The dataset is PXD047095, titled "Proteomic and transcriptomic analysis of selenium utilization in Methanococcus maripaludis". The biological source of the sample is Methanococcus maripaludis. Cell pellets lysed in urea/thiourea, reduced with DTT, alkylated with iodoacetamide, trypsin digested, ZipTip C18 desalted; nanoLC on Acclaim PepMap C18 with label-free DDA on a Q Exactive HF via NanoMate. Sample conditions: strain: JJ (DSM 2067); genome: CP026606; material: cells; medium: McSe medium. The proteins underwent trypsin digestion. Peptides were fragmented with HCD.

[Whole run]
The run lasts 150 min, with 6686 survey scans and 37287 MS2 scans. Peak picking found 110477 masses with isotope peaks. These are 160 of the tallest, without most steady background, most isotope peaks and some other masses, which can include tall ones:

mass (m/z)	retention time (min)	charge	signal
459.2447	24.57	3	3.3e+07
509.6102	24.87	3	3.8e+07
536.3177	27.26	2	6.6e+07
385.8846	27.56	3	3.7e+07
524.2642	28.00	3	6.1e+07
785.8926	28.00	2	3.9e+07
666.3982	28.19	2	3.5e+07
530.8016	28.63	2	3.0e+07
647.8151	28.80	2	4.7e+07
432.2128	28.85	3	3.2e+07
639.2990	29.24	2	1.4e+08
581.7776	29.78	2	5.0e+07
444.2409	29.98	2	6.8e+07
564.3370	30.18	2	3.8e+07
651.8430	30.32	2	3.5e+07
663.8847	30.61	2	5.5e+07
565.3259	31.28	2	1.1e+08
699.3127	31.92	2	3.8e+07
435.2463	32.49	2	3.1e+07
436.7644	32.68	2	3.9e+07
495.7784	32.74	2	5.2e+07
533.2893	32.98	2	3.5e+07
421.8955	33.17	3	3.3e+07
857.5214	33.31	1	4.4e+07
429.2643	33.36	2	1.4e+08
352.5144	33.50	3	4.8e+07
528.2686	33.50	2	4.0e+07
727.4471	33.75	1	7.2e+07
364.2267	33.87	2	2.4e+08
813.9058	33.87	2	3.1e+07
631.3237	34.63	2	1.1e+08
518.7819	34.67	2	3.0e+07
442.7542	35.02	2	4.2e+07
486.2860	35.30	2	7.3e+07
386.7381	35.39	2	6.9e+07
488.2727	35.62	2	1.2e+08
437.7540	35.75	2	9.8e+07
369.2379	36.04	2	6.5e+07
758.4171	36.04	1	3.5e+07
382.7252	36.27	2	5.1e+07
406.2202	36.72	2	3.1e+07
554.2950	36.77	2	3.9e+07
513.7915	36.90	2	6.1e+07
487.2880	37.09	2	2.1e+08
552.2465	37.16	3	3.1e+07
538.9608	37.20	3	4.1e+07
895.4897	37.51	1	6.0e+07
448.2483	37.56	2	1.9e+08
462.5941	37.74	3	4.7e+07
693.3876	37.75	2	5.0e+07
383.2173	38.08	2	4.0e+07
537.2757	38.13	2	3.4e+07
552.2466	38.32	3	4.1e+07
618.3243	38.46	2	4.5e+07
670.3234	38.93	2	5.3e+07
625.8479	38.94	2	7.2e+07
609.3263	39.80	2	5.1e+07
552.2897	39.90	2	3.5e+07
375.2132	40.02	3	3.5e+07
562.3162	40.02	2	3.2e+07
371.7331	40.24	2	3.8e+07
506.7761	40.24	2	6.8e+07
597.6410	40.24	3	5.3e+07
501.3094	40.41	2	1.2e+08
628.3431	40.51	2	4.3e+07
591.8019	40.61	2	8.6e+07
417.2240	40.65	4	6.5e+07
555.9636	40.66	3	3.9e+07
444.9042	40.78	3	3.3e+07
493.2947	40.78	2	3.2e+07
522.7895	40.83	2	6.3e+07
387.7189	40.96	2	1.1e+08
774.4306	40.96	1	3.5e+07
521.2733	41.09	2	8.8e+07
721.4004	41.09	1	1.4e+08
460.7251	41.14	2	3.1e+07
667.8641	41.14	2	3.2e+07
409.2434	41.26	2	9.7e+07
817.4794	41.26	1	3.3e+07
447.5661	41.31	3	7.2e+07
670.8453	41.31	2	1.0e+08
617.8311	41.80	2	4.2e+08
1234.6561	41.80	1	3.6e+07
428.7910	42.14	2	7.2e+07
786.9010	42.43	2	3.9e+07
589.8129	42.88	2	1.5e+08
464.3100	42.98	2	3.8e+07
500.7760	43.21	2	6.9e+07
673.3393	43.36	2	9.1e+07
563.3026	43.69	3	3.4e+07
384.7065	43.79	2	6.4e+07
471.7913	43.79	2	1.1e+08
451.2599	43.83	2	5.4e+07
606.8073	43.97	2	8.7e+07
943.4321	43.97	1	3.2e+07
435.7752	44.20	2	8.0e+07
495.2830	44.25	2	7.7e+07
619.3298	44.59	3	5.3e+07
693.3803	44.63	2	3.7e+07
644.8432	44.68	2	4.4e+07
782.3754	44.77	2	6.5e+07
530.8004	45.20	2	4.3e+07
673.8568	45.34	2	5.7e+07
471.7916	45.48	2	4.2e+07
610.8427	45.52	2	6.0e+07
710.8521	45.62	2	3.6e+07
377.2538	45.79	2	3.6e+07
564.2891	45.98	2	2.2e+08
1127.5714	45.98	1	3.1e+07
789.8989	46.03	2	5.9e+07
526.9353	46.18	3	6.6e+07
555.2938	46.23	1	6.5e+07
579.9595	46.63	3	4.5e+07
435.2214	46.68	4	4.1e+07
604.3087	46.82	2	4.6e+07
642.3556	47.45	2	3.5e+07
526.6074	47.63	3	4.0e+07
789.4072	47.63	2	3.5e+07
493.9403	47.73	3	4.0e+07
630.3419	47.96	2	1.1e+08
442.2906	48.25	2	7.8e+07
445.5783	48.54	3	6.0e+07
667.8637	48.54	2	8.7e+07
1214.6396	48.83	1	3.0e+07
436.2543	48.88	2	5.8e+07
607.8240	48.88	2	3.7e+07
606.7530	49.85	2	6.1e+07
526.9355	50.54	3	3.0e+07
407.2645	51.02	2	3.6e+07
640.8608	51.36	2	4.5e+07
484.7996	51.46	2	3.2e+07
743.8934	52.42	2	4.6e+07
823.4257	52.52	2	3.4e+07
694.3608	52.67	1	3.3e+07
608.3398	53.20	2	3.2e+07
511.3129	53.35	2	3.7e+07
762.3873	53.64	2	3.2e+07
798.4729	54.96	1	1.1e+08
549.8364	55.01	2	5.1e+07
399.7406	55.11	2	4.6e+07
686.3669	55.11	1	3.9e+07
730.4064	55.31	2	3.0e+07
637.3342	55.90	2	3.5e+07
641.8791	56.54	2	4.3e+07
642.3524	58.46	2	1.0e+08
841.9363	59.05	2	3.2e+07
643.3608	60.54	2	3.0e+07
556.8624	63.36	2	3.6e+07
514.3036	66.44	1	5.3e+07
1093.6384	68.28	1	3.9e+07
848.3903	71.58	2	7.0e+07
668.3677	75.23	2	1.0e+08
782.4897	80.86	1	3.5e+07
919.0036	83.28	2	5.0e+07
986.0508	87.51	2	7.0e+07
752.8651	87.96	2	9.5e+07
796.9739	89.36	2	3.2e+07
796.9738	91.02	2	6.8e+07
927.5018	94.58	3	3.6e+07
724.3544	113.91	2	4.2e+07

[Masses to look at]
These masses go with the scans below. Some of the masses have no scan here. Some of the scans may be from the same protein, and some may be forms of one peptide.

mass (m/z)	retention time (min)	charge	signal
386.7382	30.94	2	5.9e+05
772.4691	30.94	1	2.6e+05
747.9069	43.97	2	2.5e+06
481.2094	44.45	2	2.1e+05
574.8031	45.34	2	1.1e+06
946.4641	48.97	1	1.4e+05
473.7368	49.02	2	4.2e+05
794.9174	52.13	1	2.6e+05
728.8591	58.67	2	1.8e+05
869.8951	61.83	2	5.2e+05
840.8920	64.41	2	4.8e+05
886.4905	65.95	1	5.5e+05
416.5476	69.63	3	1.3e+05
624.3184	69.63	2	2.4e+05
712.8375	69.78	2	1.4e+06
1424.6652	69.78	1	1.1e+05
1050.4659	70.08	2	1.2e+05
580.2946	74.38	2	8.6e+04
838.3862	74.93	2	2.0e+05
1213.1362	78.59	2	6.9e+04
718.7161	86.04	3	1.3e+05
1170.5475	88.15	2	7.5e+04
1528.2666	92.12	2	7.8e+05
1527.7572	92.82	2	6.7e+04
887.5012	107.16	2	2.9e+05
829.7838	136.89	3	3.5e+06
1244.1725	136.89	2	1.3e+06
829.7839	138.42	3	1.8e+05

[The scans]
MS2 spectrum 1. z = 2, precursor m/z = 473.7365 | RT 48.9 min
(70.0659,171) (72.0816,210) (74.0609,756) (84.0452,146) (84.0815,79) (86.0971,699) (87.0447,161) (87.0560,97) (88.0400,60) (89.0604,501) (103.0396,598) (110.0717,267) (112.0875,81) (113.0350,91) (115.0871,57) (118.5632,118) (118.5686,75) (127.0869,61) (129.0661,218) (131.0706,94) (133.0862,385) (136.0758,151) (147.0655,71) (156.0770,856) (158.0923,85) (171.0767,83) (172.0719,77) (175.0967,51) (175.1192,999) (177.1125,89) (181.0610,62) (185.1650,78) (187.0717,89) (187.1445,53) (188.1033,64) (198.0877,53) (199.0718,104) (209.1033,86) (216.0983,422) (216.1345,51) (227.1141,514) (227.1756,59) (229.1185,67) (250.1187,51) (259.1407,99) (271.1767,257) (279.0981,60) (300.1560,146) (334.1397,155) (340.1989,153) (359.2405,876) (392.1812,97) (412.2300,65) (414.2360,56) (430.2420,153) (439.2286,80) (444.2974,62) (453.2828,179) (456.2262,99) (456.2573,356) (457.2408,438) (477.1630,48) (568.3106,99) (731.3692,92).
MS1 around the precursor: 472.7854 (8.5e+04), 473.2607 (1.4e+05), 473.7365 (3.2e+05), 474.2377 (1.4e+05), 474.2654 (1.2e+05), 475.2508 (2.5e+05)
Interpreted peaks:
156.0770  y1 +H
227.1141  y2 +A
340.1989  y3 +L
453.2828  y4 +L
568.3106  y5 +D
731.3692  y6 +Y
216.0983  b2 +TN
209.1033  y2-H2O
198.0877  b2-H2O
199.0718  b2-NH3
477.1630  b4-NH3
74.0609  a1
188.1033  a2
392.1812  int YDL
86.0971  Imm-L/I
87.0560  Imm-N
88.0400  Imm-D
110.0717  Imm-H
136.0758  Imm-Y
Proposed peptide: TNYDLLAH
Est. probability: 99%
From: Glycine--tRNA ligase (glyS, Q6M0Q7)

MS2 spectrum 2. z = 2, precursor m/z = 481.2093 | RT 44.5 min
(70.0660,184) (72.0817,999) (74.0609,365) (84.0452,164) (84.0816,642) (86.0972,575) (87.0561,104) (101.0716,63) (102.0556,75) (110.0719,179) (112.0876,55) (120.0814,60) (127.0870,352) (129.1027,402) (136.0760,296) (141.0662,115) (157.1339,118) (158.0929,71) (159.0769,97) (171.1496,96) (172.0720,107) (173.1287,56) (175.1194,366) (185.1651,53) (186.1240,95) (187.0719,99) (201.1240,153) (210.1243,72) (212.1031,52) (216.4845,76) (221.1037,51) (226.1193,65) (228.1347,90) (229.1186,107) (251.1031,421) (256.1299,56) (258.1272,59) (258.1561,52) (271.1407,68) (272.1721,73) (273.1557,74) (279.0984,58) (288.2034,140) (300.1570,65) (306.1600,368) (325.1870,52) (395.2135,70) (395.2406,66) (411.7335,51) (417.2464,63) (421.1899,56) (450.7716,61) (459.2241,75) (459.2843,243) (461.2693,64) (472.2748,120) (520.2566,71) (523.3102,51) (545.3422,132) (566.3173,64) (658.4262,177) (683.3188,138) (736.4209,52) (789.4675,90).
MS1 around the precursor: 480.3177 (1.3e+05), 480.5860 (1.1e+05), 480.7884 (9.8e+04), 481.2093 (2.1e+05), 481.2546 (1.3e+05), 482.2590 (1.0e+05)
Interpreted peaks:
175.1194  y1 +R
306.1600  y2 +M
421.1899  y3 +D
520.2566  y4 +V
683.3188  y5 +Y
279.0984  b2 +DY
158.0929  y1-NH3
251.1031  a2
72.0817  Imm-V
112.0876  Imm-R-NH3
136.0760  Imm-Y
Proposed peptide: DYYVDMR
Est. probability: 98%
From: DNA helicase (H0S71_01750, A0A8T3VVE6)

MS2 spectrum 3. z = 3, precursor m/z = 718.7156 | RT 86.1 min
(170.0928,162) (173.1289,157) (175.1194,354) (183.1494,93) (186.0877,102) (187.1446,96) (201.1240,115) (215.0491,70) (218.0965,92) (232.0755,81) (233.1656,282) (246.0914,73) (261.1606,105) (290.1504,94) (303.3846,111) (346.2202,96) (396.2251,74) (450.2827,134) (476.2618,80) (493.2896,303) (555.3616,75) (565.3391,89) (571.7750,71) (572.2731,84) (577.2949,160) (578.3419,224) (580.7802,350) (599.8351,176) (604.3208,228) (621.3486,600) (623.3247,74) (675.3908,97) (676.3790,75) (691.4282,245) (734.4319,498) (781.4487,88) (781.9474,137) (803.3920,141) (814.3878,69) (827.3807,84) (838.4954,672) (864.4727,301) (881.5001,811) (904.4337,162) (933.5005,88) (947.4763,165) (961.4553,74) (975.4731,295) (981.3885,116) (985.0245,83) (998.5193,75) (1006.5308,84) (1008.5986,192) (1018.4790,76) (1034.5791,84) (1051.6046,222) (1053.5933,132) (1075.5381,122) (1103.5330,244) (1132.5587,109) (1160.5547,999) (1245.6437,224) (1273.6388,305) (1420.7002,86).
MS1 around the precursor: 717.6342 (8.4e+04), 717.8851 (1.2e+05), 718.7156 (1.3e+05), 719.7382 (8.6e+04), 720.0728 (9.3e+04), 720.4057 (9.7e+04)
Interpreted peaks:
175.1194  y1 +R
346.2202  y2 +K[+43.0058]
493.2896  y3 +F
621.3486  y4 +Q
734.4319  y5 +I
881.5001  y6 +F
1051.6046  y8 +GI
676.3790  y11 2+ +TAQ
1006.5308  y16 2+
290.1504  b3 +AAF
577.2949  b5 +MR
803.3920  b7 +PE
904.4337  b8 +T
975.4731  b9 +A
1103.5330  b10 +Q
1160.5547  b11 +G
580.7802  b11 2+
1273.6388  b12 +I
1420.7002  b13 +F
476.2618  y3-NH3
604.3208  y4-NH3
864.4727  y6-NH3
1034.5791  y8-NH3
571.7750  b11-H2O 2+
572.2731  b11-NH3 2+
947.4763  a9
1075.5381  a10
1132.5587  a11
1245.6437  a12
186.0877  int QG
233.1656  int IF-CO
261.1606  int IF
Proposed peptide: AAFMRPETAQGIFIQFK[+43.0058]R
Est. probability: 90%
From: Glycine--tRNA ligase (glyS, Q6M0Q7)

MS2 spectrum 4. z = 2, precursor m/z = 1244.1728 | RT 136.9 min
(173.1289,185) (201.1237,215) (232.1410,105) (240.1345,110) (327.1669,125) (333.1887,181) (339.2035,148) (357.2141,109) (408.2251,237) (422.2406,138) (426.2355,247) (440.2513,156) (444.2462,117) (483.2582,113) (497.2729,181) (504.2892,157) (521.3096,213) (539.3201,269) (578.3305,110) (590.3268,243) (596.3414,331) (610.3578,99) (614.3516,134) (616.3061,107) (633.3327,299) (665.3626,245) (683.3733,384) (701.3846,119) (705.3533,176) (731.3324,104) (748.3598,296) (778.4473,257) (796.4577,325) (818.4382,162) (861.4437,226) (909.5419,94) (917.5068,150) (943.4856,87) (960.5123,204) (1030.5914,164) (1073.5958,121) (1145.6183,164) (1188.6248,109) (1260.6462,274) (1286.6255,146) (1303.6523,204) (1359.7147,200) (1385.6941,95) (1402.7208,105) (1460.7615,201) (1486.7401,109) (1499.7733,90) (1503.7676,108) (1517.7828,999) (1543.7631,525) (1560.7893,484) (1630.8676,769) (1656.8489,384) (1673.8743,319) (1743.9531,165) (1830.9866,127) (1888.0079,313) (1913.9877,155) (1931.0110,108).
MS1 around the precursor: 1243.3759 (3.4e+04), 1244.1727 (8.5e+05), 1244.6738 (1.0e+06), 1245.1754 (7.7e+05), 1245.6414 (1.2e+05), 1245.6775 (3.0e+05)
Interpreted peaks:
232.1410  y2 +GR
333.1887  y3 +T
504.2892  y4 +K[+43.0058]
633.3327  y5 +E
748.3598  y6 +D
861.4437  y7 +I
960.5123  y8 +V
1073.5958  y9 +I
1188.6248  y10 +D
1303.6523  y11 +D
1402.7208  y12 +V
1503.7676  y13 +T
1560.7893  y14 +G
1673.8743  y15 +I
1931.0110  y18 +GSI
201.1237  b2 +SI
357.2141  b4 +VG
444.2462  b5 +S
614.3516  b7 +LG
701.3846  b8 +S
616.3061  y5-NH3
731.3324  y6-NH3
943.4856  y8-NH3
1286.6255  y11-NH3
1385.6941  y12-NH3
1486.7401  y13-NH3
1543.7631  y14-NH3
1656.8489  y15-NH3
1913.9877  y18-NH3
339.2035  b4-H2O
426.2355  b5-H2O
539.3201  b6-H2O
596.3414  b7-H2O
683.3733  b8-H2O
796.4577  b9-H2O
909.5419  b10-H2O
173.1289  a2
Proposed peptide: SIVGSLGSIIGTVDDIVIDEK[+43.0058]TGR
Est. probability: 90%
From: PRC-barrel domain protein (HNP85_000620, A0A2L1C826)

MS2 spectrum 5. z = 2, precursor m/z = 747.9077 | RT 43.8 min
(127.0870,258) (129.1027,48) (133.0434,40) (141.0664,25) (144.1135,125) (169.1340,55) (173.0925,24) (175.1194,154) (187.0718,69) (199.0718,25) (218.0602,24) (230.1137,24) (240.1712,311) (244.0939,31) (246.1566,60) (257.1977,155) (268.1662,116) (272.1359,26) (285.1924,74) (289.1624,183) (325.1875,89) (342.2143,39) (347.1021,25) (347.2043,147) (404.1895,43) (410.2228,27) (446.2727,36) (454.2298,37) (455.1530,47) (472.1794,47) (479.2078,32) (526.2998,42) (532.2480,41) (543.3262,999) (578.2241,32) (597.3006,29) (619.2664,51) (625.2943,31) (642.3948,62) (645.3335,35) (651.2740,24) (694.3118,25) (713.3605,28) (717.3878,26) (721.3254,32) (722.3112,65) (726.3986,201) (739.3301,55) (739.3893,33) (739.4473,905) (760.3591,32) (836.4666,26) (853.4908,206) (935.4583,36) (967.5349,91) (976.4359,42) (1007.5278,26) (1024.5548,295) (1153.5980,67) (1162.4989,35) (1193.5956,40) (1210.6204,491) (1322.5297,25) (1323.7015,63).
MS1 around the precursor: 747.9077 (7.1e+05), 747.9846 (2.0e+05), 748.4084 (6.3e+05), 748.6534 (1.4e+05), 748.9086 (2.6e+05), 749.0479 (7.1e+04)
Interpreted peaks:
175.1194  y1 +R
246.1566  y2 +A
347.2043  y3 +T
446.2727  y4 +V
543.3262  y5 +P
642.3948  y6 +V
739.4473  y7 +P
853.4908  y8 +N
967.5349  y9 +N
1024.5548  y10 +G
1153.5980  y11 +E
1210.6204  y12 +G
1323.7015  y13 +L
285.1924  b2 +[+43.0058]-KL
342.2143  b3 +G
526.2998  y5-NH3
836.4666  y8-NH3
1007.5278  y10-NH3
1193.5956  y12-NH3
597.3006  y12-NH3 2+
268.1662  b2-NH3
325.1875  b3-NH3
454.2298  b4-NH3
625.2943  b6-NH3
935.4583  b9-NH3
144.1135  a1
257.1977  a2
739.3893  parent-NH3 2+
173.0925  int TA
187.0718  int GE
244.0939  int GEG
Proposed peptide: [+43.0058]-KLGEGNNPVPVTAR
Est. probability: 60%
Lower-ranked matches: K[+43.0058]LGEGNNPVPVTAR [30%]
Positional isomers that this scan does not fully resolve.
From: DNA helicase (H0S71_01750, A0A8T3VVE6)

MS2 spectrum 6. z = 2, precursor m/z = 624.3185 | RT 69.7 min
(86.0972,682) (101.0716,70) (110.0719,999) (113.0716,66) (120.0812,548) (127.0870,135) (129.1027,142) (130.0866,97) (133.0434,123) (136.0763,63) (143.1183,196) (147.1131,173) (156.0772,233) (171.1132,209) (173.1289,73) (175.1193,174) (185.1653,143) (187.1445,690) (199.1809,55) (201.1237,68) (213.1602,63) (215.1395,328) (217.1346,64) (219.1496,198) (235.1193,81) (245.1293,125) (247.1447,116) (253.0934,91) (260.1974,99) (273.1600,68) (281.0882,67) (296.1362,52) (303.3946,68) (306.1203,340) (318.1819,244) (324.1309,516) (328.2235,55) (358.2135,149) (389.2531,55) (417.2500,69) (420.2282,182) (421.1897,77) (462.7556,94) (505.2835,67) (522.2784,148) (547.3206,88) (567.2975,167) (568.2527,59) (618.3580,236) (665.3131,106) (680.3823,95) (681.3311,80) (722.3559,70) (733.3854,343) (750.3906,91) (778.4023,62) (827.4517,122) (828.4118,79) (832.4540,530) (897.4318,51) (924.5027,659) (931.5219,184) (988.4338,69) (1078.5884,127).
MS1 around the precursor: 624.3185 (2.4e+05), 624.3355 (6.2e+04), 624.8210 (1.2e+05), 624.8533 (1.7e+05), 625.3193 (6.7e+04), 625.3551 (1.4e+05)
Interpreted peaks:
147.1131  y1 +K
260.1974  y2 +I
420.2282  y3 +C[+57.0215]
567.2975  y4 +F
680.3823  y5 +L
827.4517  y6 +F
924.5027  y7 +P
462.7556  y7 2+
324.1309  b3 +ADH
568.2527  b5 +PF
681.3311  b6 +L
828.4118  b7 +F
988.4338  b8 +C[+57.0215]
129.1027  y1-H2O
130.0866  y1-NH3
306.1203  b3-H2O
296.1362  a3
217.1346  int PF-CO
235.1193  int HP
245.1293  int PF
253.0934  int DH
358.2135  int PFL
421.1897  int LFC[+57.0215]
505.2835  int PFLF
665.3131  int PFLFC[+57.0215]
778.4023  int PFLFC[+57.0215]I
86.0972  Imm-L/I
110.0719  Imm-H
120.0812  Imm-F
133.0434  Imm-C(cam)
Proposed peptide: ADHPFLFC[+57.0215]IK
Est. probability: 99%
From: Ovalbumin (SERPINB14, P01012, Gallus gallus), a common contaminant
Likely co-fragmented peptide: AVFVVDATGTIR (2+, m/z 624.85): b2 171.1132, y1 175.1193, b3 318.1819, y3 389.2531, b4 417.2500, y5 547.3206, y6 618.3580, y7 733.3854, y8 832.4540, y9 931.5219, y10 1078.5884

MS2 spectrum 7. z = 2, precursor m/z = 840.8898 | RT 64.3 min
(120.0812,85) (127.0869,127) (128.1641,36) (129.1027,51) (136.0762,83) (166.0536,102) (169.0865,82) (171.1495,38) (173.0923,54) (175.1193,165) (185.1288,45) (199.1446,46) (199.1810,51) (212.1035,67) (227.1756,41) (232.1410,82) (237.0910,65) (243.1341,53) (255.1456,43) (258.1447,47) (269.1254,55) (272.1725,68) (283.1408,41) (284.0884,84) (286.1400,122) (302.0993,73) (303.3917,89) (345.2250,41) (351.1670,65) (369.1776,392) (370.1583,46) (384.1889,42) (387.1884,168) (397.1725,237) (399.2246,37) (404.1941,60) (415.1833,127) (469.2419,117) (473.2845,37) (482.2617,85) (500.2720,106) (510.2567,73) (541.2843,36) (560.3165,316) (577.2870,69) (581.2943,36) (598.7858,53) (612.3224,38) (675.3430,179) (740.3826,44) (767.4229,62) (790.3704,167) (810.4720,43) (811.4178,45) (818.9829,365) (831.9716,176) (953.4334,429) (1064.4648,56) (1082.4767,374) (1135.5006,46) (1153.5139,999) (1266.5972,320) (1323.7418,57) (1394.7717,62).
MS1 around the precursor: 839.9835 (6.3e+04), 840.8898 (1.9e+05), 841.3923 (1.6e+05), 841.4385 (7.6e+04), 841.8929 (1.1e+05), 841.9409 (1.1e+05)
Interpreted peaks:
175.1193  y1 +R
232.1410  y2 +G
345.2250  y3 +I
473.2845  y5 +GA
560.3165  y6 +S
675.3430  y7 +D
790.3704  y8 +D
953.4334  y9 +Y
1082.4767  y10 +E
1153.5139  y11 +A
1266.5972  y12 +I
302.0993  b3 +EN[+0.9840]G
415.1833  b4 +L
1064.4648  y10-H2O
1135.5006  y11-H2O
284.0884  b3-H2O
397.1725  b4-H2O
510.2567  b5-H2O
581.2943  b6-H2O
387.1884  a4
185.1288  int IA
199.1810  int LI-CO
227.1756  int LI
286.1400  int N[+0.9840]GL
399.2246  int N[+0.9840]GLI
136.0762  Imm-Y
Proposed peptide: EN[+0.9840]GLIAEYDDSGAIGR
Est. probability: 98%
From: Glycine--tRNA ligase (glyS, Q6M0Q7)

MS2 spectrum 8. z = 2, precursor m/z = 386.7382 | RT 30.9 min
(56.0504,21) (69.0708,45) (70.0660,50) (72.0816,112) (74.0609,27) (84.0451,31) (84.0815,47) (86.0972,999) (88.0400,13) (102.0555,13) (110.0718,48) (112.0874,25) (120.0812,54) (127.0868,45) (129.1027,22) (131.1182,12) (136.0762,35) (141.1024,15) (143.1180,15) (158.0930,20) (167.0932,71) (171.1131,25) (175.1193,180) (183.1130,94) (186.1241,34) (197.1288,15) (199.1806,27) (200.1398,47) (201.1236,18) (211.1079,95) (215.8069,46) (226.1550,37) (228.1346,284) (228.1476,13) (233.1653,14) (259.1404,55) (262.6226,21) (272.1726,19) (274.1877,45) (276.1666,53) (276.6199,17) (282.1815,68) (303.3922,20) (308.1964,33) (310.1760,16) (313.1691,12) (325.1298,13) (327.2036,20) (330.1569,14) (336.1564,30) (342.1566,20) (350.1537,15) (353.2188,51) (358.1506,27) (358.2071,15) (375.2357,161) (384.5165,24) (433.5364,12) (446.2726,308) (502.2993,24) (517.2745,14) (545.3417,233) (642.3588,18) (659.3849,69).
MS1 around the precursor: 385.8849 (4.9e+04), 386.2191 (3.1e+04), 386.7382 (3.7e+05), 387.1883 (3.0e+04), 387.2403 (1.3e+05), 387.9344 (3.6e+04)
Interpreted peaks:
175.1193  y1 +R
276.1666  y2 +T
375.2357  y3 +V
446.2726  y4 +A
545.3417  y5 +V
659.3849  y6 +N
228.1346  b2 +LN
327.2036  b3 +V
158.0930  y1-NH3
259.1404  y2-NH3
358.2071  y3-NH3
642.3588  y6-NH3
211.1079  b2-NH3
310.1760  b3-NH3
200.1398  a2
143.1180  int VA-CO
171.1131  int VA
183.1130  int VT-H2O
201.1236  int VT
72.0816  Imm-V
74.0609  Imm-T
86.0972  Imm-L/I
112.0874  Imm-R-NH3
Proposed peptide: LNVAVTR
Est. probability: 99%
From: ATP-dependent RecD-like DNA helicase (recD2, A0A2L1CCM0)

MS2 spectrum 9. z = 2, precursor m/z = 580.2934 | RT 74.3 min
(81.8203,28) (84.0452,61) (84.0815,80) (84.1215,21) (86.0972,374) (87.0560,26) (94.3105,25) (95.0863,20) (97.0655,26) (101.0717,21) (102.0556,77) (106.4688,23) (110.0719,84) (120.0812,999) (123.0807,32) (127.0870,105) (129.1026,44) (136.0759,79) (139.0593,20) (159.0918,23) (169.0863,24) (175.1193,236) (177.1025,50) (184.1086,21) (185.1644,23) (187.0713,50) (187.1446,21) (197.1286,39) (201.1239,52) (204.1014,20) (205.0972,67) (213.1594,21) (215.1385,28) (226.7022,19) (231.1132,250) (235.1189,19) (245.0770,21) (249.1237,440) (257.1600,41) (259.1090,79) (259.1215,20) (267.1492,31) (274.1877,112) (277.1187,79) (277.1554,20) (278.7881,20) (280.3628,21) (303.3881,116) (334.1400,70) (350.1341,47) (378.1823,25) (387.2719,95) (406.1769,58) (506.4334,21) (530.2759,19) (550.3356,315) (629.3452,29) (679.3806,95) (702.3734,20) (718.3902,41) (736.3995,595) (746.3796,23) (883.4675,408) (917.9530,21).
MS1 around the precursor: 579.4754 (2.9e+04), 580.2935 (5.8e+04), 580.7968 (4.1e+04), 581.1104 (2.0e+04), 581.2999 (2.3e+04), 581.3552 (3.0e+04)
Interpreted peaks:
175.1193  y1 +R
274.1877  y2 +V
387.2719  y3 +I
550.3356  y4 +Y
679.3806  y5 +E
736.3995  y6 +G
883.4675  y7 +F
277.1187  b2 +EF
257.1600  y2-NH3
718.3902  y6-H2O
259.1090  b2-H2O
406.1769  b3-H2O
102.0556  a1
249.1237  a2
177.1025  int FG-CO
185.1644  int IV-CO
187.0713  int GE
205.0972  int FG
213.1594  int IV
277.1554  int YI
334.1400  int FGE
350.1341  int GEY
84.0452  Imm-E-H2O
86.0972  Imm-L/I
120.0812  Imm-F
136.0759  Imm-Y
Proposed peptide: EFFGEYIVR
Est. probability: 99%
From: ATP-dependent RecD-like DNA helicase (recD2, A0A2L1CCM0)

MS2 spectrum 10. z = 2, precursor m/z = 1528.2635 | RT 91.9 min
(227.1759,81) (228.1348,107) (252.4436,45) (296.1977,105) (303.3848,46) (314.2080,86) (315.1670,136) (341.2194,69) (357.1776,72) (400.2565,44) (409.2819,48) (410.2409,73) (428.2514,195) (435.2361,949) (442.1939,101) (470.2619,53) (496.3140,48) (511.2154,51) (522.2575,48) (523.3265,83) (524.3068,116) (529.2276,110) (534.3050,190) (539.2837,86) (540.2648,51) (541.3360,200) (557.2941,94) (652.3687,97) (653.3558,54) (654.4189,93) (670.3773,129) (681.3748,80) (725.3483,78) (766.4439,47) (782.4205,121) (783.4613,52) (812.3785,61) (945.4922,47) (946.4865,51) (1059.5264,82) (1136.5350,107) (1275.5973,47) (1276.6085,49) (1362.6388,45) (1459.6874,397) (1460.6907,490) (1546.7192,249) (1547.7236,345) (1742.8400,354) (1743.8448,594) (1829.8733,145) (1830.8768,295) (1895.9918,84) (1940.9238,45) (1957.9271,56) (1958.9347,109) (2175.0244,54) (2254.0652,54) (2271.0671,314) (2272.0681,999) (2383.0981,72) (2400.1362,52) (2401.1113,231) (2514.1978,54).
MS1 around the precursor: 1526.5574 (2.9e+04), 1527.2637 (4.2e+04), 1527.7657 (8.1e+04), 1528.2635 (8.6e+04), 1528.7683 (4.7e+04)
Interpreted peaks:
435.2361  y3 +PYR
534.3050  y4 +V
681.3748  y5 +F
782.4205  y6 +T
945.4922  y7 +Y
1059.5264  y8 +N
1275.5973  y10 +SE
1362.6388  y11 +S
1459.6874  y12 +P
1546.7192  y13 +S
1742.8400  y15 +PV
1829.8733  y16 +S
1958.9347  y17 +Q[+0.9840]
2272.0681  y20 +PSE
1136.5350  y20 2+
2401.1113  y21 +E
2514.1978  y22 +I
227.1759  b2 +II
314.2080  b3 +S
541.3360  b5 +LN
654.4189  b6 +I
783.4613  b7 +E
1940.9238  y17-H2O
2383.0981  y21-H2O
296.1977  b3-H2O
409.2819  b4-H2O
523.3265  b5-H2O
524.3068  b5-NH3
766.4439  b7-NH3
228.1348  int LN
315.1670  int SLN
341.2194  int LNI
357.1776  int NIE
428.2514  int ISLN
470.2619  int LNIE
1276.6085  y10 iso1
1460.6907  y12 iso1
1547.7236  y13 iso1
1743.8448  y15 iso1
1830.8768  y16 iso1
Proposed peptide: IISLNIEPSEQ[+0.9840]SPVSPSSENYTFVPYR isolated at M+1
Est. probability: 65%
Lower-ranked matches: IISLNIEPSEQSPVSPSSENYTFVPYR isolated at M+2 [25%]
The 1 Da shift has two readings: isotope or deamidation.
From: PRC-barrel domain protein (HNP85_000620, A0A2L1C826)

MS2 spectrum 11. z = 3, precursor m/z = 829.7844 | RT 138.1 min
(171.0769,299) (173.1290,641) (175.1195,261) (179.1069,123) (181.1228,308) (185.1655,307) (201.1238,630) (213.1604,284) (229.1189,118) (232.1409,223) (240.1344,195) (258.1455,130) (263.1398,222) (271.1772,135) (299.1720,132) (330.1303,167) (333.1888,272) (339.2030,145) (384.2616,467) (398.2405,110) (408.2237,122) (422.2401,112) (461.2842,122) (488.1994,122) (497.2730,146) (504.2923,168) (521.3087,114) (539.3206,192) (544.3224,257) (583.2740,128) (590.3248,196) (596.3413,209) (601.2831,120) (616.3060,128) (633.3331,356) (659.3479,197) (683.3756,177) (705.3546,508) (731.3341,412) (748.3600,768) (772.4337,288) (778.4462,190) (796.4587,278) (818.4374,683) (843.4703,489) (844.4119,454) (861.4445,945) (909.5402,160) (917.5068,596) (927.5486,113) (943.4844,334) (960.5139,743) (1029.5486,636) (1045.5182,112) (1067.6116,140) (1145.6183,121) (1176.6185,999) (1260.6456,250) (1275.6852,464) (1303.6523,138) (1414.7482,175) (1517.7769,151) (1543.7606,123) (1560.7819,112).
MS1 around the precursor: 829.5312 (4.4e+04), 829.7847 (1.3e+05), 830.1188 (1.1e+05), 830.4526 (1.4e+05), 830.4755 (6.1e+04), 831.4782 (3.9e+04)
Same neutral mass as scan 4, at another charge. The peaks in common include that scan's y3, y4, y5, y6, y7, y8, y11 and y14.
Interpreted peaks:
175.1195  y1 +R
232.1409  y2 +G
333.1888  y3 +T
504.2923  y4 +K[+43.0058]
633.3331  y5 +E
748.3600  y6 +D
861.4445  y7 +I
960.5139  y8 +V
1303.6523  y11 +DDI
1560.7819  y14 +GTV
201.1238  b2 +SI
927.5486  b10
1414.7482  b15
616.3060  y5-NH3
731.3341  y6-NH3
844.4119  y7-NH3
943.4844  y8-NH3
1543.7606  y14-NH3
339.2030  b4-H2O
539.3206  b6-H2O
596.3413  b7-H2O
683.3756  b8-H2O
796.4587  b9-H2O
909.5402  b10-H2O
1067.6116  b12-H2O
173.1290  a2
185.1655  int IV-CO
213.1604  int IV
229.1189  int DI
240.1344  int GSL-H2O
258.1455  int GSL
330.1303  int VDD
Proposed peptide: SIVGSLGSIIGTVDDIVIDEK[+43.0058]TGR
Est. probability: 90%
From: PRC-barrel domain protein (HNP85_000620, A0A2L1C826)

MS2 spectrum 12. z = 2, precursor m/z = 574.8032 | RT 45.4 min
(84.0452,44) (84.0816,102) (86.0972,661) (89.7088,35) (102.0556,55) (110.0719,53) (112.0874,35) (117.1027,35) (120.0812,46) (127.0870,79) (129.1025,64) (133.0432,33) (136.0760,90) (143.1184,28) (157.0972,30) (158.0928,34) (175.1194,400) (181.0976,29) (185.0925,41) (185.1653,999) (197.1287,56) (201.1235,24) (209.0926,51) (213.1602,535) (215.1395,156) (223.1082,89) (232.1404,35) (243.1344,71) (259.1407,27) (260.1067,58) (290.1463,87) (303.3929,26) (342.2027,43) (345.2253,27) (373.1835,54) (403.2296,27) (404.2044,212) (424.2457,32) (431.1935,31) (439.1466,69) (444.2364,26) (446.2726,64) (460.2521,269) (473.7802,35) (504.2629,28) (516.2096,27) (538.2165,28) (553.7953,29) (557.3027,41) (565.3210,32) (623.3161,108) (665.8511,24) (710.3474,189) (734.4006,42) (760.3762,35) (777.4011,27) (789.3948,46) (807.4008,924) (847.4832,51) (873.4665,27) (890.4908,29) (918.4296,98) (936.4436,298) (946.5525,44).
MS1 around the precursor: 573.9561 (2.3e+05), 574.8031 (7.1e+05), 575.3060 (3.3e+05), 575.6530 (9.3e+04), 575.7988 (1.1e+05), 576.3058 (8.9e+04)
Interpreted peaks:
175.1194  y1 +R
290.1463  y2 +D
403.2296  y3 +I
460.2521  y4 +G
623.3161  y5 +Y
710.3474  y6 +S
807.4008  y7 +P
404.2044  y7 2+
936.4436  y8 +E
213.1602  b2 +VI
342.2027  b3 +E
158.0928  y1-NH3
789.3948  y7-H2O
918.4296  y8-H2O
185.1653  a2
157.0972  int PS-CO
185.0925  int PS
215.1395  int IE-CO
243.1344  int IE
84.0452  Imm-E-H2O
86.0972  Imm-L/I
102.0556  Imm-E
112.0874  Imm-R-NH3
136.0760  Imm-Y
Proposed peptide: VIEPSYGIDR
Est. probability: 99%
From: Glycine--tRNA ligase (glyS, Q6M0Q7)

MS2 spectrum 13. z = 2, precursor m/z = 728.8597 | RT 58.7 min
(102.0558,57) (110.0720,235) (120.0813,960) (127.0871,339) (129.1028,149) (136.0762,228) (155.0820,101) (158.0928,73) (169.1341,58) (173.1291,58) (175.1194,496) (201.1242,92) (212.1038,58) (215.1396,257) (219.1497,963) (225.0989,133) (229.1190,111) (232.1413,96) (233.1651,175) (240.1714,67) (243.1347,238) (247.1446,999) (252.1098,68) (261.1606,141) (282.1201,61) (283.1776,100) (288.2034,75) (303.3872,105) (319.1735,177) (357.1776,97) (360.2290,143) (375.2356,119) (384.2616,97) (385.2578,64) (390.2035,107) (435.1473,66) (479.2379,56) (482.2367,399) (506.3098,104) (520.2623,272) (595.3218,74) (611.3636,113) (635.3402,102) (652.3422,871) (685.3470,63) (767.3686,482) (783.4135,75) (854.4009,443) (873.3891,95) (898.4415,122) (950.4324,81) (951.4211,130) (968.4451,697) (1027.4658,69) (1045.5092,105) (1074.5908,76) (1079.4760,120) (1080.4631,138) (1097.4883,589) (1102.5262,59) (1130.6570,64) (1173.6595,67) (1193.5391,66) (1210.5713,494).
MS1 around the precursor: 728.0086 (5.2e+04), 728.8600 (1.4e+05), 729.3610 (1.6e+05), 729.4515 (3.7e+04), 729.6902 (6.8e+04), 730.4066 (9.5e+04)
Interpreted peaks:
175.1194  y1 +R
232.1413  y2 +G
319.1735  y3 +S
482.2367  y4 +Y
595.3218  y5 +I
652.3422  y6 +G
767.3686  y7 +D
854.4009  y8 +S
968.4451  y9 +N
1097.4883  y10 +E
1210.5713  y11 +L
247.1446  b2 +VF
360.2290  b3 +L
158.0928  y1-NH3
950.4324  y9-H2O
951.4211  y9-NH3
1079.4760  y10-H2O
1080.4631  y10-NH3
1193.5391  y11-NH3
219.1497  a2
215.1396  int LE-CO
233.1651  int FL-CO
243.1347  int LE
261.1606  int FL
357.1776  int LEN
390.2035  int FLE
102.0558  Imm-E
120.0813  Imm-F
136.0762  Imm-Y
Proposed peptide: VFLENSDGIYSGR
Est. probability: 99%
From: DNA helicase (H0S71_01750, A0A8T3VVE6)

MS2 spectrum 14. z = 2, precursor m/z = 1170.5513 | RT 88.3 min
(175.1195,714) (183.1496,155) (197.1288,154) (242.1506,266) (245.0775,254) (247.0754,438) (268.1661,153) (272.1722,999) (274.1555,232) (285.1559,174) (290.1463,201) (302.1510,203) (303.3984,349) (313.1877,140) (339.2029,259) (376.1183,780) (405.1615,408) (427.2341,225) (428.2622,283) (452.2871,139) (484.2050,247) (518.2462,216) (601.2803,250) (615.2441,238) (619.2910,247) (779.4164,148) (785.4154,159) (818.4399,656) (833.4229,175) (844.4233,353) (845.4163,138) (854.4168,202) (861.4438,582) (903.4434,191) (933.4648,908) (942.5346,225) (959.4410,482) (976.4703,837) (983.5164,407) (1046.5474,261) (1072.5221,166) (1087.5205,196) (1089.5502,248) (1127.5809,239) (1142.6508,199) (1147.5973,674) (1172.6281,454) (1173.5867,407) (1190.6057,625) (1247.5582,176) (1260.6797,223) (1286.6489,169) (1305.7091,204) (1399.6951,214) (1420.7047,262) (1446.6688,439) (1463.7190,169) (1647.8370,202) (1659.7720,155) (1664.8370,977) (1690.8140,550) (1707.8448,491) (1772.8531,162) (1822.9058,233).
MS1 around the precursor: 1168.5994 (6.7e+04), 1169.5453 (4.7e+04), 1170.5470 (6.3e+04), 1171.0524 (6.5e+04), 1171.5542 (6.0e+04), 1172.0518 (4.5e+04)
Interpreted peaks: no ion series assigned
Proposed peptide: unassigned

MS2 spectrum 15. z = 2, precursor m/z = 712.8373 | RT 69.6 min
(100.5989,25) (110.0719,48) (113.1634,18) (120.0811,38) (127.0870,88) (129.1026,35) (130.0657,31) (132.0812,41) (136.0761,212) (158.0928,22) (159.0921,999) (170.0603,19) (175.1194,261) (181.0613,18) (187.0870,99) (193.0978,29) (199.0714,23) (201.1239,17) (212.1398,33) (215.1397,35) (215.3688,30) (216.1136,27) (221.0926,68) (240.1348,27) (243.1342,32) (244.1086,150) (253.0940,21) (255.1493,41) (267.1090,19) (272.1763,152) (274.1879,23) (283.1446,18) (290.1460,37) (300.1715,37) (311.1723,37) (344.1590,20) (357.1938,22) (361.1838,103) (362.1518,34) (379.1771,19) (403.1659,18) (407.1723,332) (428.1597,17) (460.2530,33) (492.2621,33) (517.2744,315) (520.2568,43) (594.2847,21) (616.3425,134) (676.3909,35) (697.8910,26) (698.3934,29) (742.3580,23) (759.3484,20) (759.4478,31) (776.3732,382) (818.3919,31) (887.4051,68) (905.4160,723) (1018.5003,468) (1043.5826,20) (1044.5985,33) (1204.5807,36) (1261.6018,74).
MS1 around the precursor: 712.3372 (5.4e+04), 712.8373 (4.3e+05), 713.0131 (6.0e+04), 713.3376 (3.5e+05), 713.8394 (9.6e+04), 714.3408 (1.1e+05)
Interpreted peaks:
175.1194  y1 +R
290.1460  y2 +D
361.1838  y3 +A
460.2530  y4 +V
517.2744  y5 +G
616.3425  y6 +V
776.3732  y7 +C[+57.0215]
905.4160  y8 +E
1018.5003  y9 +I
1204.5807  y10 +W
1261.6018  y11 +G
221.0926  b2 +YG
407.1723  b3 +W
520.2568  b4 +I
158.0928  y1-NH3
344.1590  y3-NH3
759.3484  y7-NH3
887.4051  y8-H2O
594.2847  y10-NH3 2+
193.0978  a2
379.1771  a3
492.2621  a4
215.1397  int IE-CO
216.1136  int GW-CO
243.1342  int IE
244.1086  int GW
272.1763  int WI-CO
300.1715  int WI
357.1938  int GWI
403.1659  int IEC[+57.0215]
136.0761  Imm-Y
159.0921  Imm-W
Proposed peptide: YGWIEC[+57.0215]VGVADR
Est. probability: 99%
From: Glycine--tRNA ligase (glyS, Q6M0Q7)

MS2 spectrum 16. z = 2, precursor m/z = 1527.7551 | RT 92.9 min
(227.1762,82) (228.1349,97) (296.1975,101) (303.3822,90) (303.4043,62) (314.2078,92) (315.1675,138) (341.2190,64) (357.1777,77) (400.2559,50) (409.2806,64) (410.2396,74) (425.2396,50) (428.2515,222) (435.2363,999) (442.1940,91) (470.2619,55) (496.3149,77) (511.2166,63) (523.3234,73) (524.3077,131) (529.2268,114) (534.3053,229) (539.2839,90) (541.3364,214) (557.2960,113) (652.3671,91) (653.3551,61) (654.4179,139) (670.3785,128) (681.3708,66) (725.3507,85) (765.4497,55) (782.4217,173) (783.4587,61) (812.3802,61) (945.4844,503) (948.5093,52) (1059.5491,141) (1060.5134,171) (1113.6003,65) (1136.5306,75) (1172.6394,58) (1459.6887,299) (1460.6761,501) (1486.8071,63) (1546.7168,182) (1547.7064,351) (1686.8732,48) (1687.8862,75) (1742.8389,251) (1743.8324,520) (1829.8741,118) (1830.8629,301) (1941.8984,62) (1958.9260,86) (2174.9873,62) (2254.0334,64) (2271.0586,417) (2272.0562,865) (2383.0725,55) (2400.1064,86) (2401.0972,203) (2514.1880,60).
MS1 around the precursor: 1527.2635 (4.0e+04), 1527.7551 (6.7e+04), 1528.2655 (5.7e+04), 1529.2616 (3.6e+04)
Interpreted peaks:
435.2363  y3 +PYR
534.3053  y4 +V
681.3708  y5 +F
782.4217  y6 +T
945.4844  y7 +Y
1060.5134  y8 +N[+0.9840]
1460.6761  y12
1547.7064  y13 +S
1743.8324  y15 +PV
1830.8629  y16 +S
1958.9260  y17 +Q
2174.9873  y19 +SE
2272.0562  y20 +P
1136.5306  y20 2+
2401.0972  y21 +E
2514.1880  y22 +I
227.1762  b2 +II
314.2078  b3 +S
541.3364  b5 +LN
654.4179  b6 +I
783.4587  b7 +E
1941.8984  y17-NH3
2254.0334  y20-H2O
2383.0725  y21-H2O
296.1975  b3-H2O
409.2806  b4-H2O
523.3234  b5-H2O
524.3077  b5-NH3
765.4497  b7-H2O
228.1349  int LN
315.1675  int SLN
341.2190  int LNI
357.1777  int NIE
428.2515  int ISLN
442.1940  int PSEQ
470.2619  int LNIE
529.2268  int PSEQS
Proposed peptide: IISLNIEPSEQSPVSPSSEN[+0.9840]YTFVPYR
Est. probability: 98%
From: PRC-barrel domain protein (HNP85_000620, A0A2L1C826)

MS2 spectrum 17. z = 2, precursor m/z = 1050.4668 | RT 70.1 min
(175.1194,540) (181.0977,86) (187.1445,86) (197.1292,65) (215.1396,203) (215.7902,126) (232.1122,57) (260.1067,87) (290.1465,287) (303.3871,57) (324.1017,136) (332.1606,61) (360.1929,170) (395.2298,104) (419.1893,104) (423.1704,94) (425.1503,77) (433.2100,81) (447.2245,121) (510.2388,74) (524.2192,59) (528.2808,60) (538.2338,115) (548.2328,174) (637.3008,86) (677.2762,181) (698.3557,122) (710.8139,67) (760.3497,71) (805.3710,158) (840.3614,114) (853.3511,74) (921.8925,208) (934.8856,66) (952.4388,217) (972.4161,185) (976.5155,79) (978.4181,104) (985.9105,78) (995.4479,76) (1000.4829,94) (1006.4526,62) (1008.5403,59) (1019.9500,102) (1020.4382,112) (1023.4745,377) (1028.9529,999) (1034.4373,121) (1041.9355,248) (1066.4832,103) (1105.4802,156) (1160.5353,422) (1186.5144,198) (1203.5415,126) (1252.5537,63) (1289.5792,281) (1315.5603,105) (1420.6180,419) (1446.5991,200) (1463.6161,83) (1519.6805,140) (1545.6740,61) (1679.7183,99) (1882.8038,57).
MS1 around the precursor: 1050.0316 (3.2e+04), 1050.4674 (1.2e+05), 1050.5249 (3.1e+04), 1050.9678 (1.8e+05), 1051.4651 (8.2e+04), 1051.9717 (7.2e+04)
Interpreted peaks:
175.1194  y1 +R
290.1465  y2 +D
419.1893  y3 +E
995.4479  y7
1066.4832  y8 +A
1203.5415  y9 +H
1463.6161  y11 +ME
215.1396  b2 +IT
538.2338  b4 +YC[+57.0215]
637.3008  b5 +V
1034.4373  b8 +MEH
1105.4802  b9 +A
1252.5537  b10 +F
978.4181  y7-NH3
1186.5144  y9-NH3
1315.5603  y10-NH3
1446.5991  y11-NH3
1545.6740  y12-NH3
853.3511  y13-NH3 2+
934.8856  y14-NH3 2+
197.1292  b2-H2O
360.1929  b3-H2O
187.1445  a2
510.2388  a4
1006.4526  a8
423.1704  int YC[+57.0215]V
425.1503  int TYC[+57.0215]
524.2192  int TYC[+57.0215]V
Proposed peptide: ITYC[+57.0215]VMEHAFKE[+57.0215]DEDR
Est. probability: 30%
Lower-ranked matches: ITYC[+57.0215]VMEHAFK[+57.0215]EDEDR [25%]; ITYC[+57.0215]VMEHAFKED[+57.0215]EDR [15%]
Positional isomers that this scan does not fully resolve.
From: Glycine--tRNA ligase (glyS, Q6M0Q7), if the peptide is right

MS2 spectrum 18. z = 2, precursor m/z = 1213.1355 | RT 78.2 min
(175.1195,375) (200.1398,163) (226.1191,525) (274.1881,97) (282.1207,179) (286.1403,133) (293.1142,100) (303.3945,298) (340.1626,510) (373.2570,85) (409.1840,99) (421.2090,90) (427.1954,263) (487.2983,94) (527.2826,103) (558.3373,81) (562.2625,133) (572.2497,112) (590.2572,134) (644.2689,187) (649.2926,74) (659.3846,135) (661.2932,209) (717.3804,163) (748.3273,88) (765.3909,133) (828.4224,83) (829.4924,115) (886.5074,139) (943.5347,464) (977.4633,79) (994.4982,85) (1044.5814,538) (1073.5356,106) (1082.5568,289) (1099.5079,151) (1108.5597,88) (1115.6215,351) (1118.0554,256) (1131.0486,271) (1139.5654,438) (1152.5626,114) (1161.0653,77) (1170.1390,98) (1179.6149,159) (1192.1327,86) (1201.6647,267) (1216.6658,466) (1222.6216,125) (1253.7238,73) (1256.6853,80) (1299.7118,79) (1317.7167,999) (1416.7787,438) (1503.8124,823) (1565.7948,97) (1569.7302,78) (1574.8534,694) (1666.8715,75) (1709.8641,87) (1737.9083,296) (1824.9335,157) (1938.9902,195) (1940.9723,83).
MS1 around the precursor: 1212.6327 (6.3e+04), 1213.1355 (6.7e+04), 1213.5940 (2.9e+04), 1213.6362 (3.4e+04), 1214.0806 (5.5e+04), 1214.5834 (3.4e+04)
Interpreted peaks:
175.1195  y1 +R
274.1881  y2 +V
373.2570  y3 +V
487.2983  y4 +N
558.3373  y5 +A
659.3846  y6 +T
829.4924  y8 +GL
886.5074  y9 +G
943.5347  y10 +G
1044.5814  y11 +T
1115.6215  y12 +A
1216.6658  y13 +T
1317.7167  y14 +T
1416.7787  y15 +V
1503.8124  y16 +S
1574.8534  y17 +A
1737.9083  y18 +Y
1824.9335  y19 +S
1938.9902  y20 +N
1082.5568  y22 2+ +PQ
1299.7118  y14-H2O
226.1191  int PQ
340.1626  int PQN
421.2090  int YASV
427.1954  int PQNS
590.2572  int PQNSY
661.2932  int PQNSYA
Proposed peptide: LFPQNSYASVTTATGGGLTANVVR isolated at M+1
Est. probability: 99%
From: DNA helicase (H0S71_01750, A0A8T3VVE6)

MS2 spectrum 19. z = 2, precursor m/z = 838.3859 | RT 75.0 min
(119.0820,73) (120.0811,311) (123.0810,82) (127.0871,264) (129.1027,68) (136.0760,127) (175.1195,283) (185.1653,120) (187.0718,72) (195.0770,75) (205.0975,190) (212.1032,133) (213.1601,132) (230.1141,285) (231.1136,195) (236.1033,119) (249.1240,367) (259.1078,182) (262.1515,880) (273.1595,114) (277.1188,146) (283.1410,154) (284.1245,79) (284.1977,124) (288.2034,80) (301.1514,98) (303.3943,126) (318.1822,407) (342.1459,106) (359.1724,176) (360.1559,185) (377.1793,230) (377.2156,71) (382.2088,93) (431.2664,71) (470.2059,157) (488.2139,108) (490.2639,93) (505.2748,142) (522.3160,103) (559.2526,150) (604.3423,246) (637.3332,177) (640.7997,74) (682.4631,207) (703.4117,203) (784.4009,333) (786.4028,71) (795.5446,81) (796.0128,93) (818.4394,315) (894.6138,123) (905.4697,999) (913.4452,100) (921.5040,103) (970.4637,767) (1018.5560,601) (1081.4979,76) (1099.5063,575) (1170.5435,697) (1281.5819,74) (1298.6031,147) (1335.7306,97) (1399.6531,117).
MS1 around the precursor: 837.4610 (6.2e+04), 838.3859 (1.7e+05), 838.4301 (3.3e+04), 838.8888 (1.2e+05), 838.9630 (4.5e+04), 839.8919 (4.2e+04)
Interpreted peaks:
175.1195  y1 +R
262.1515  y2 +S
377.1793  y3 +D
490.2639  y4 +I
637.3332  y5 +F
784.4009  y6 +F
913.4452  y7 +E
970.4637  y8 +G
1099.5063  y9 +E
1170.5435  y10 +A
1298.6031  y11 +Q
1399.6531  y12 +T
277.1188  b2 +EF
359.1724  y3-H2O
1081.4979  y9-H2O
640.7997  y11-H2O 2+
259.1078  b2-H2O
360.1559  b3-H2O
488.2139  b4-H2O
559.2526  b5-H2O
1281.5819  b11-H2O
249.1240  a2
187.0718  int EG
212.1032  int TQ-H2O
230.1141  int TQ
283.1410  int TQA-H2O
301.1514  int TQA
120.0811  Imm-F
Proposed peptide: EFTQAEGEFFIDSR
Est. probability: 99%
From: Glycine--tRNA ligase (glyS, Q6M0Q7)

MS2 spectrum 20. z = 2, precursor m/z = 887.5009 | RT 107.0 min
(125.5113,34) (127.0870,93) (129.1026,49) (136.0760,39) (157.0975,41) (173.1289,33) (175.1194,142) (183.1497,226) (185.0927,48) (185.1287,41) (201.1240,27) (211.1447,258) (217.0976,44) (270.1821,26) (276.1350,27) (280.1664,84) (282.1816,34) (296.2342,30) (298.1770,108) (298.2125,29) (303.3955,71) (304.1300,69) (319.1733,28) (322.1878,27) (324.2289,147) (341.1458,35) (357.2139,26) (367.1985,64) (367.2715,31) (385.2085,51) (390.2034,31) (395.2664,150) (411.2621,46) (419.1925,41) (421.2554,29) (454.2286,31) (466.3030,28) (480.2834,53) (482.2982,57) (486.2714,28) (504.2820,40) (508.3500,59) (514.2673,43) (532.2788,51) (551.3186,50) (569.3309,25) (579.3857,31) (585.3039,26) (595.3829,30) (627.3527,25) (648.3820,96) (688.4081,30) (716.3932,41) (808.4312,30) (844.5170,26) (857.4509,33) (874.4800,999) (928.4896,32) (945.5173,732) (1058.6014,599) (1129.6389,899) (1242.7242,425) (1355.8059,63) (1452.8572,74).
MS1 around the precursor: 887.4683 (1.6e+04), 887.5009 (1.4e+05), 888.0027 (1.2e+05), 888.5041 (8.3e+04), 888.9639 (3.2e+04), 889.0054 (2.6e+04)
Interpreted peaks:
175.1194  y1 +R
322.1878  y2 +F
421.2554  y3 +V
648.3820  y5 +NI
874.4800  y7 +PE
945.5173  y8 +A
1058.6014  y9 +L
1129.6389  y10 +A
1242.7242  y11 +I
1355.8059  y12 +I
1452.8572  y13 +P
419.1925  b4
532.2788  b5 +I
716.3932  b7 +IA
857.4509  y7-NH3
928.4896  y8-NH3
217.0976  b2-H2O
304.1300  b3-H2O
514.2673  b5-H2O
627.3527  b6-H2O
504.2820  a5
688.4081  a7
157.0975  int SP-CO
183.1497  int PI-CO
185.0927  int SP
185.1287  int IA
211.1447  int PI
280.1664  int SPI-H2O
282.1816  int LAP
298.1770  int SPI
298.2125  int IIA
324.2289  int PII
341.1458  int PEN
385.2085  int SSPI
395.2664  int PIIA
411.2621  int SPII
454.2286  int PENI
508.3500  int PIIAL
579.3857  int PIIALA
Proposed peptide: FSSPIIALAPENIVFR
Est. probability: 99%
From: Pyruvate kinase (pyk, A0A2L1CB60)

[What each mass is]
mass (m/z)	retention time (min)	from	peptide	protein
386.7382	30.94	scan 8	LNVAVTR	recD2
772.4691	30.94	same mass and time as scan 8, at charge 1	LNVAVTR	recD2
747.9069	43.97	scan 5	[+43.0058]-KLGEGNNPVPVTAR (site uncertain)	DNA helicase (A0A8T3VVE6)
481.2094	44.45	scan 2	DYYVDMR	DNA helicase (A0A8T3VVE6)
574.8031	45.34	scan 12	VIEPSYGIDR	glyS
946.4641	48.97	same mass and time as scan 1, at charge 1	TNYDLLAH	glyS
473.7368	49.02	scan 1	TNYDLLAH	glyS
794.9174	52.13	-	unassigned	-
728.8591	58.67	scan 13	VFLENSDGIYSGR	DNA helicase (A0A8T3VVE6)
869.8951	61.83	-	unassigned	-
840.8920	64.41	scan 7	EN[+0.9840]GLIAEYDDSGAIGR	glyS
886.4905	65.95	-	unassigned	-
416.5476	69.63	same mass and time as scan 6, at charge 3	ADHPFLFC[+57.0215]IK	SERPINB14 of Gallus gallus, a contaminant
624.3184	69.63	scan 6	ADHPFLFC[+57.0215]IK	SERPINB14 of Gallus gallus, a contaminant
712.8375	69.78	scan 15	YGWIEC[+57.0215]VGVADR	glyS
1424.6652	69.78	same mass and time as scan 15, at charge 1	YGWIEC[+57.0215]VGVADR	glyS
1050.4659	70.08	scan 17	ITYC[+57.0215]VMEHAFKE[+57.0215]DEDR (only a guess)	glyS, if the peptide is right
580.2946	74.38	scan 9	EFFGEYIVR	recD2
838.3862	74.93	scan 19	EFTQAEGEFFIDSR	glyS
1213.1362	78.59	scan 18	LFPQNSYASVTTATGGGLTANVVR isolated at M+1	DNA helicase (A0A8T3VVE6)
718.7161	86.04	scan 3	AAFMRPETAQGIFIQFK[+43.0058]R	glyS
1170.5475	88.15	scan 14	unassigned	-
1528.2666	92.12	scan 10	IISLNIEPSEQ[+0.9840]SPVSPSSENYTFVPYR isolated at M+1 (uncertain)	PRC-barrel domain protein (A0A2L1C826)
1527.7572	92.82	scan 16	IISLNIEPSEQSPVSPSSEN[+0.9840]YTFVPYR	PRC-barrel domain protein (A0A2L1C826)
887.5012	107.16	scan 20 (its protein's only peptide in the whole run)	FSSPIIALAPENIVFR	pyk (rests on one peptide)
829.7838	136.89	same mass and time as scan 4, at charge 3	SIVGSLGSIIGTVDDIVIDEK[+43.0058]TGR	PRC-barrel domain protein (A0A2L1C826)
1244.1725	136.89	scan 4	SIVGSLGSIIGTVDDIVIDEK[+43.0058]TGR	PRC-barrel domain protein (A0A2L1C826)
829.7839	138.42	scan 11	SIVGSLGSIIGTVDDIVIDEK[+43.0058]TGR	PRC-barrel domain protein (A0A2L1C826)

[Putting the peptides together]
- Scans 1, 3, 7, 12, 15 and 19: 6 peptides of Glycine--tRNA ligase (glyS, Q6M0Q7). These scans cover residues 156-173, 208-221, 323-342, 444-453 and 507-522 of its 574 residues. Scan 17 may belong here too.
- Scans 2, 5, 13 and 18: 4 peptides of DNA helicase (H0S71_01750, A0A8T3VVE6). These scans cover residues 207-219, 348-371 and 564-584 of its 712 residues.
- Scans 4, 10, 11 and 16: 2 peptides of PRC-barrel domain protein (HNP85_000620, A0A2L1C826). These scans cover residues 12-62 of its 82 residues.
- Scans 8 and 9: 2 peptides of ATP-dependent RecD-like DNA helicase (recD2, A0A2L1CCM0). These scans cover residues 55-63 and 597-603 of its 634 residues.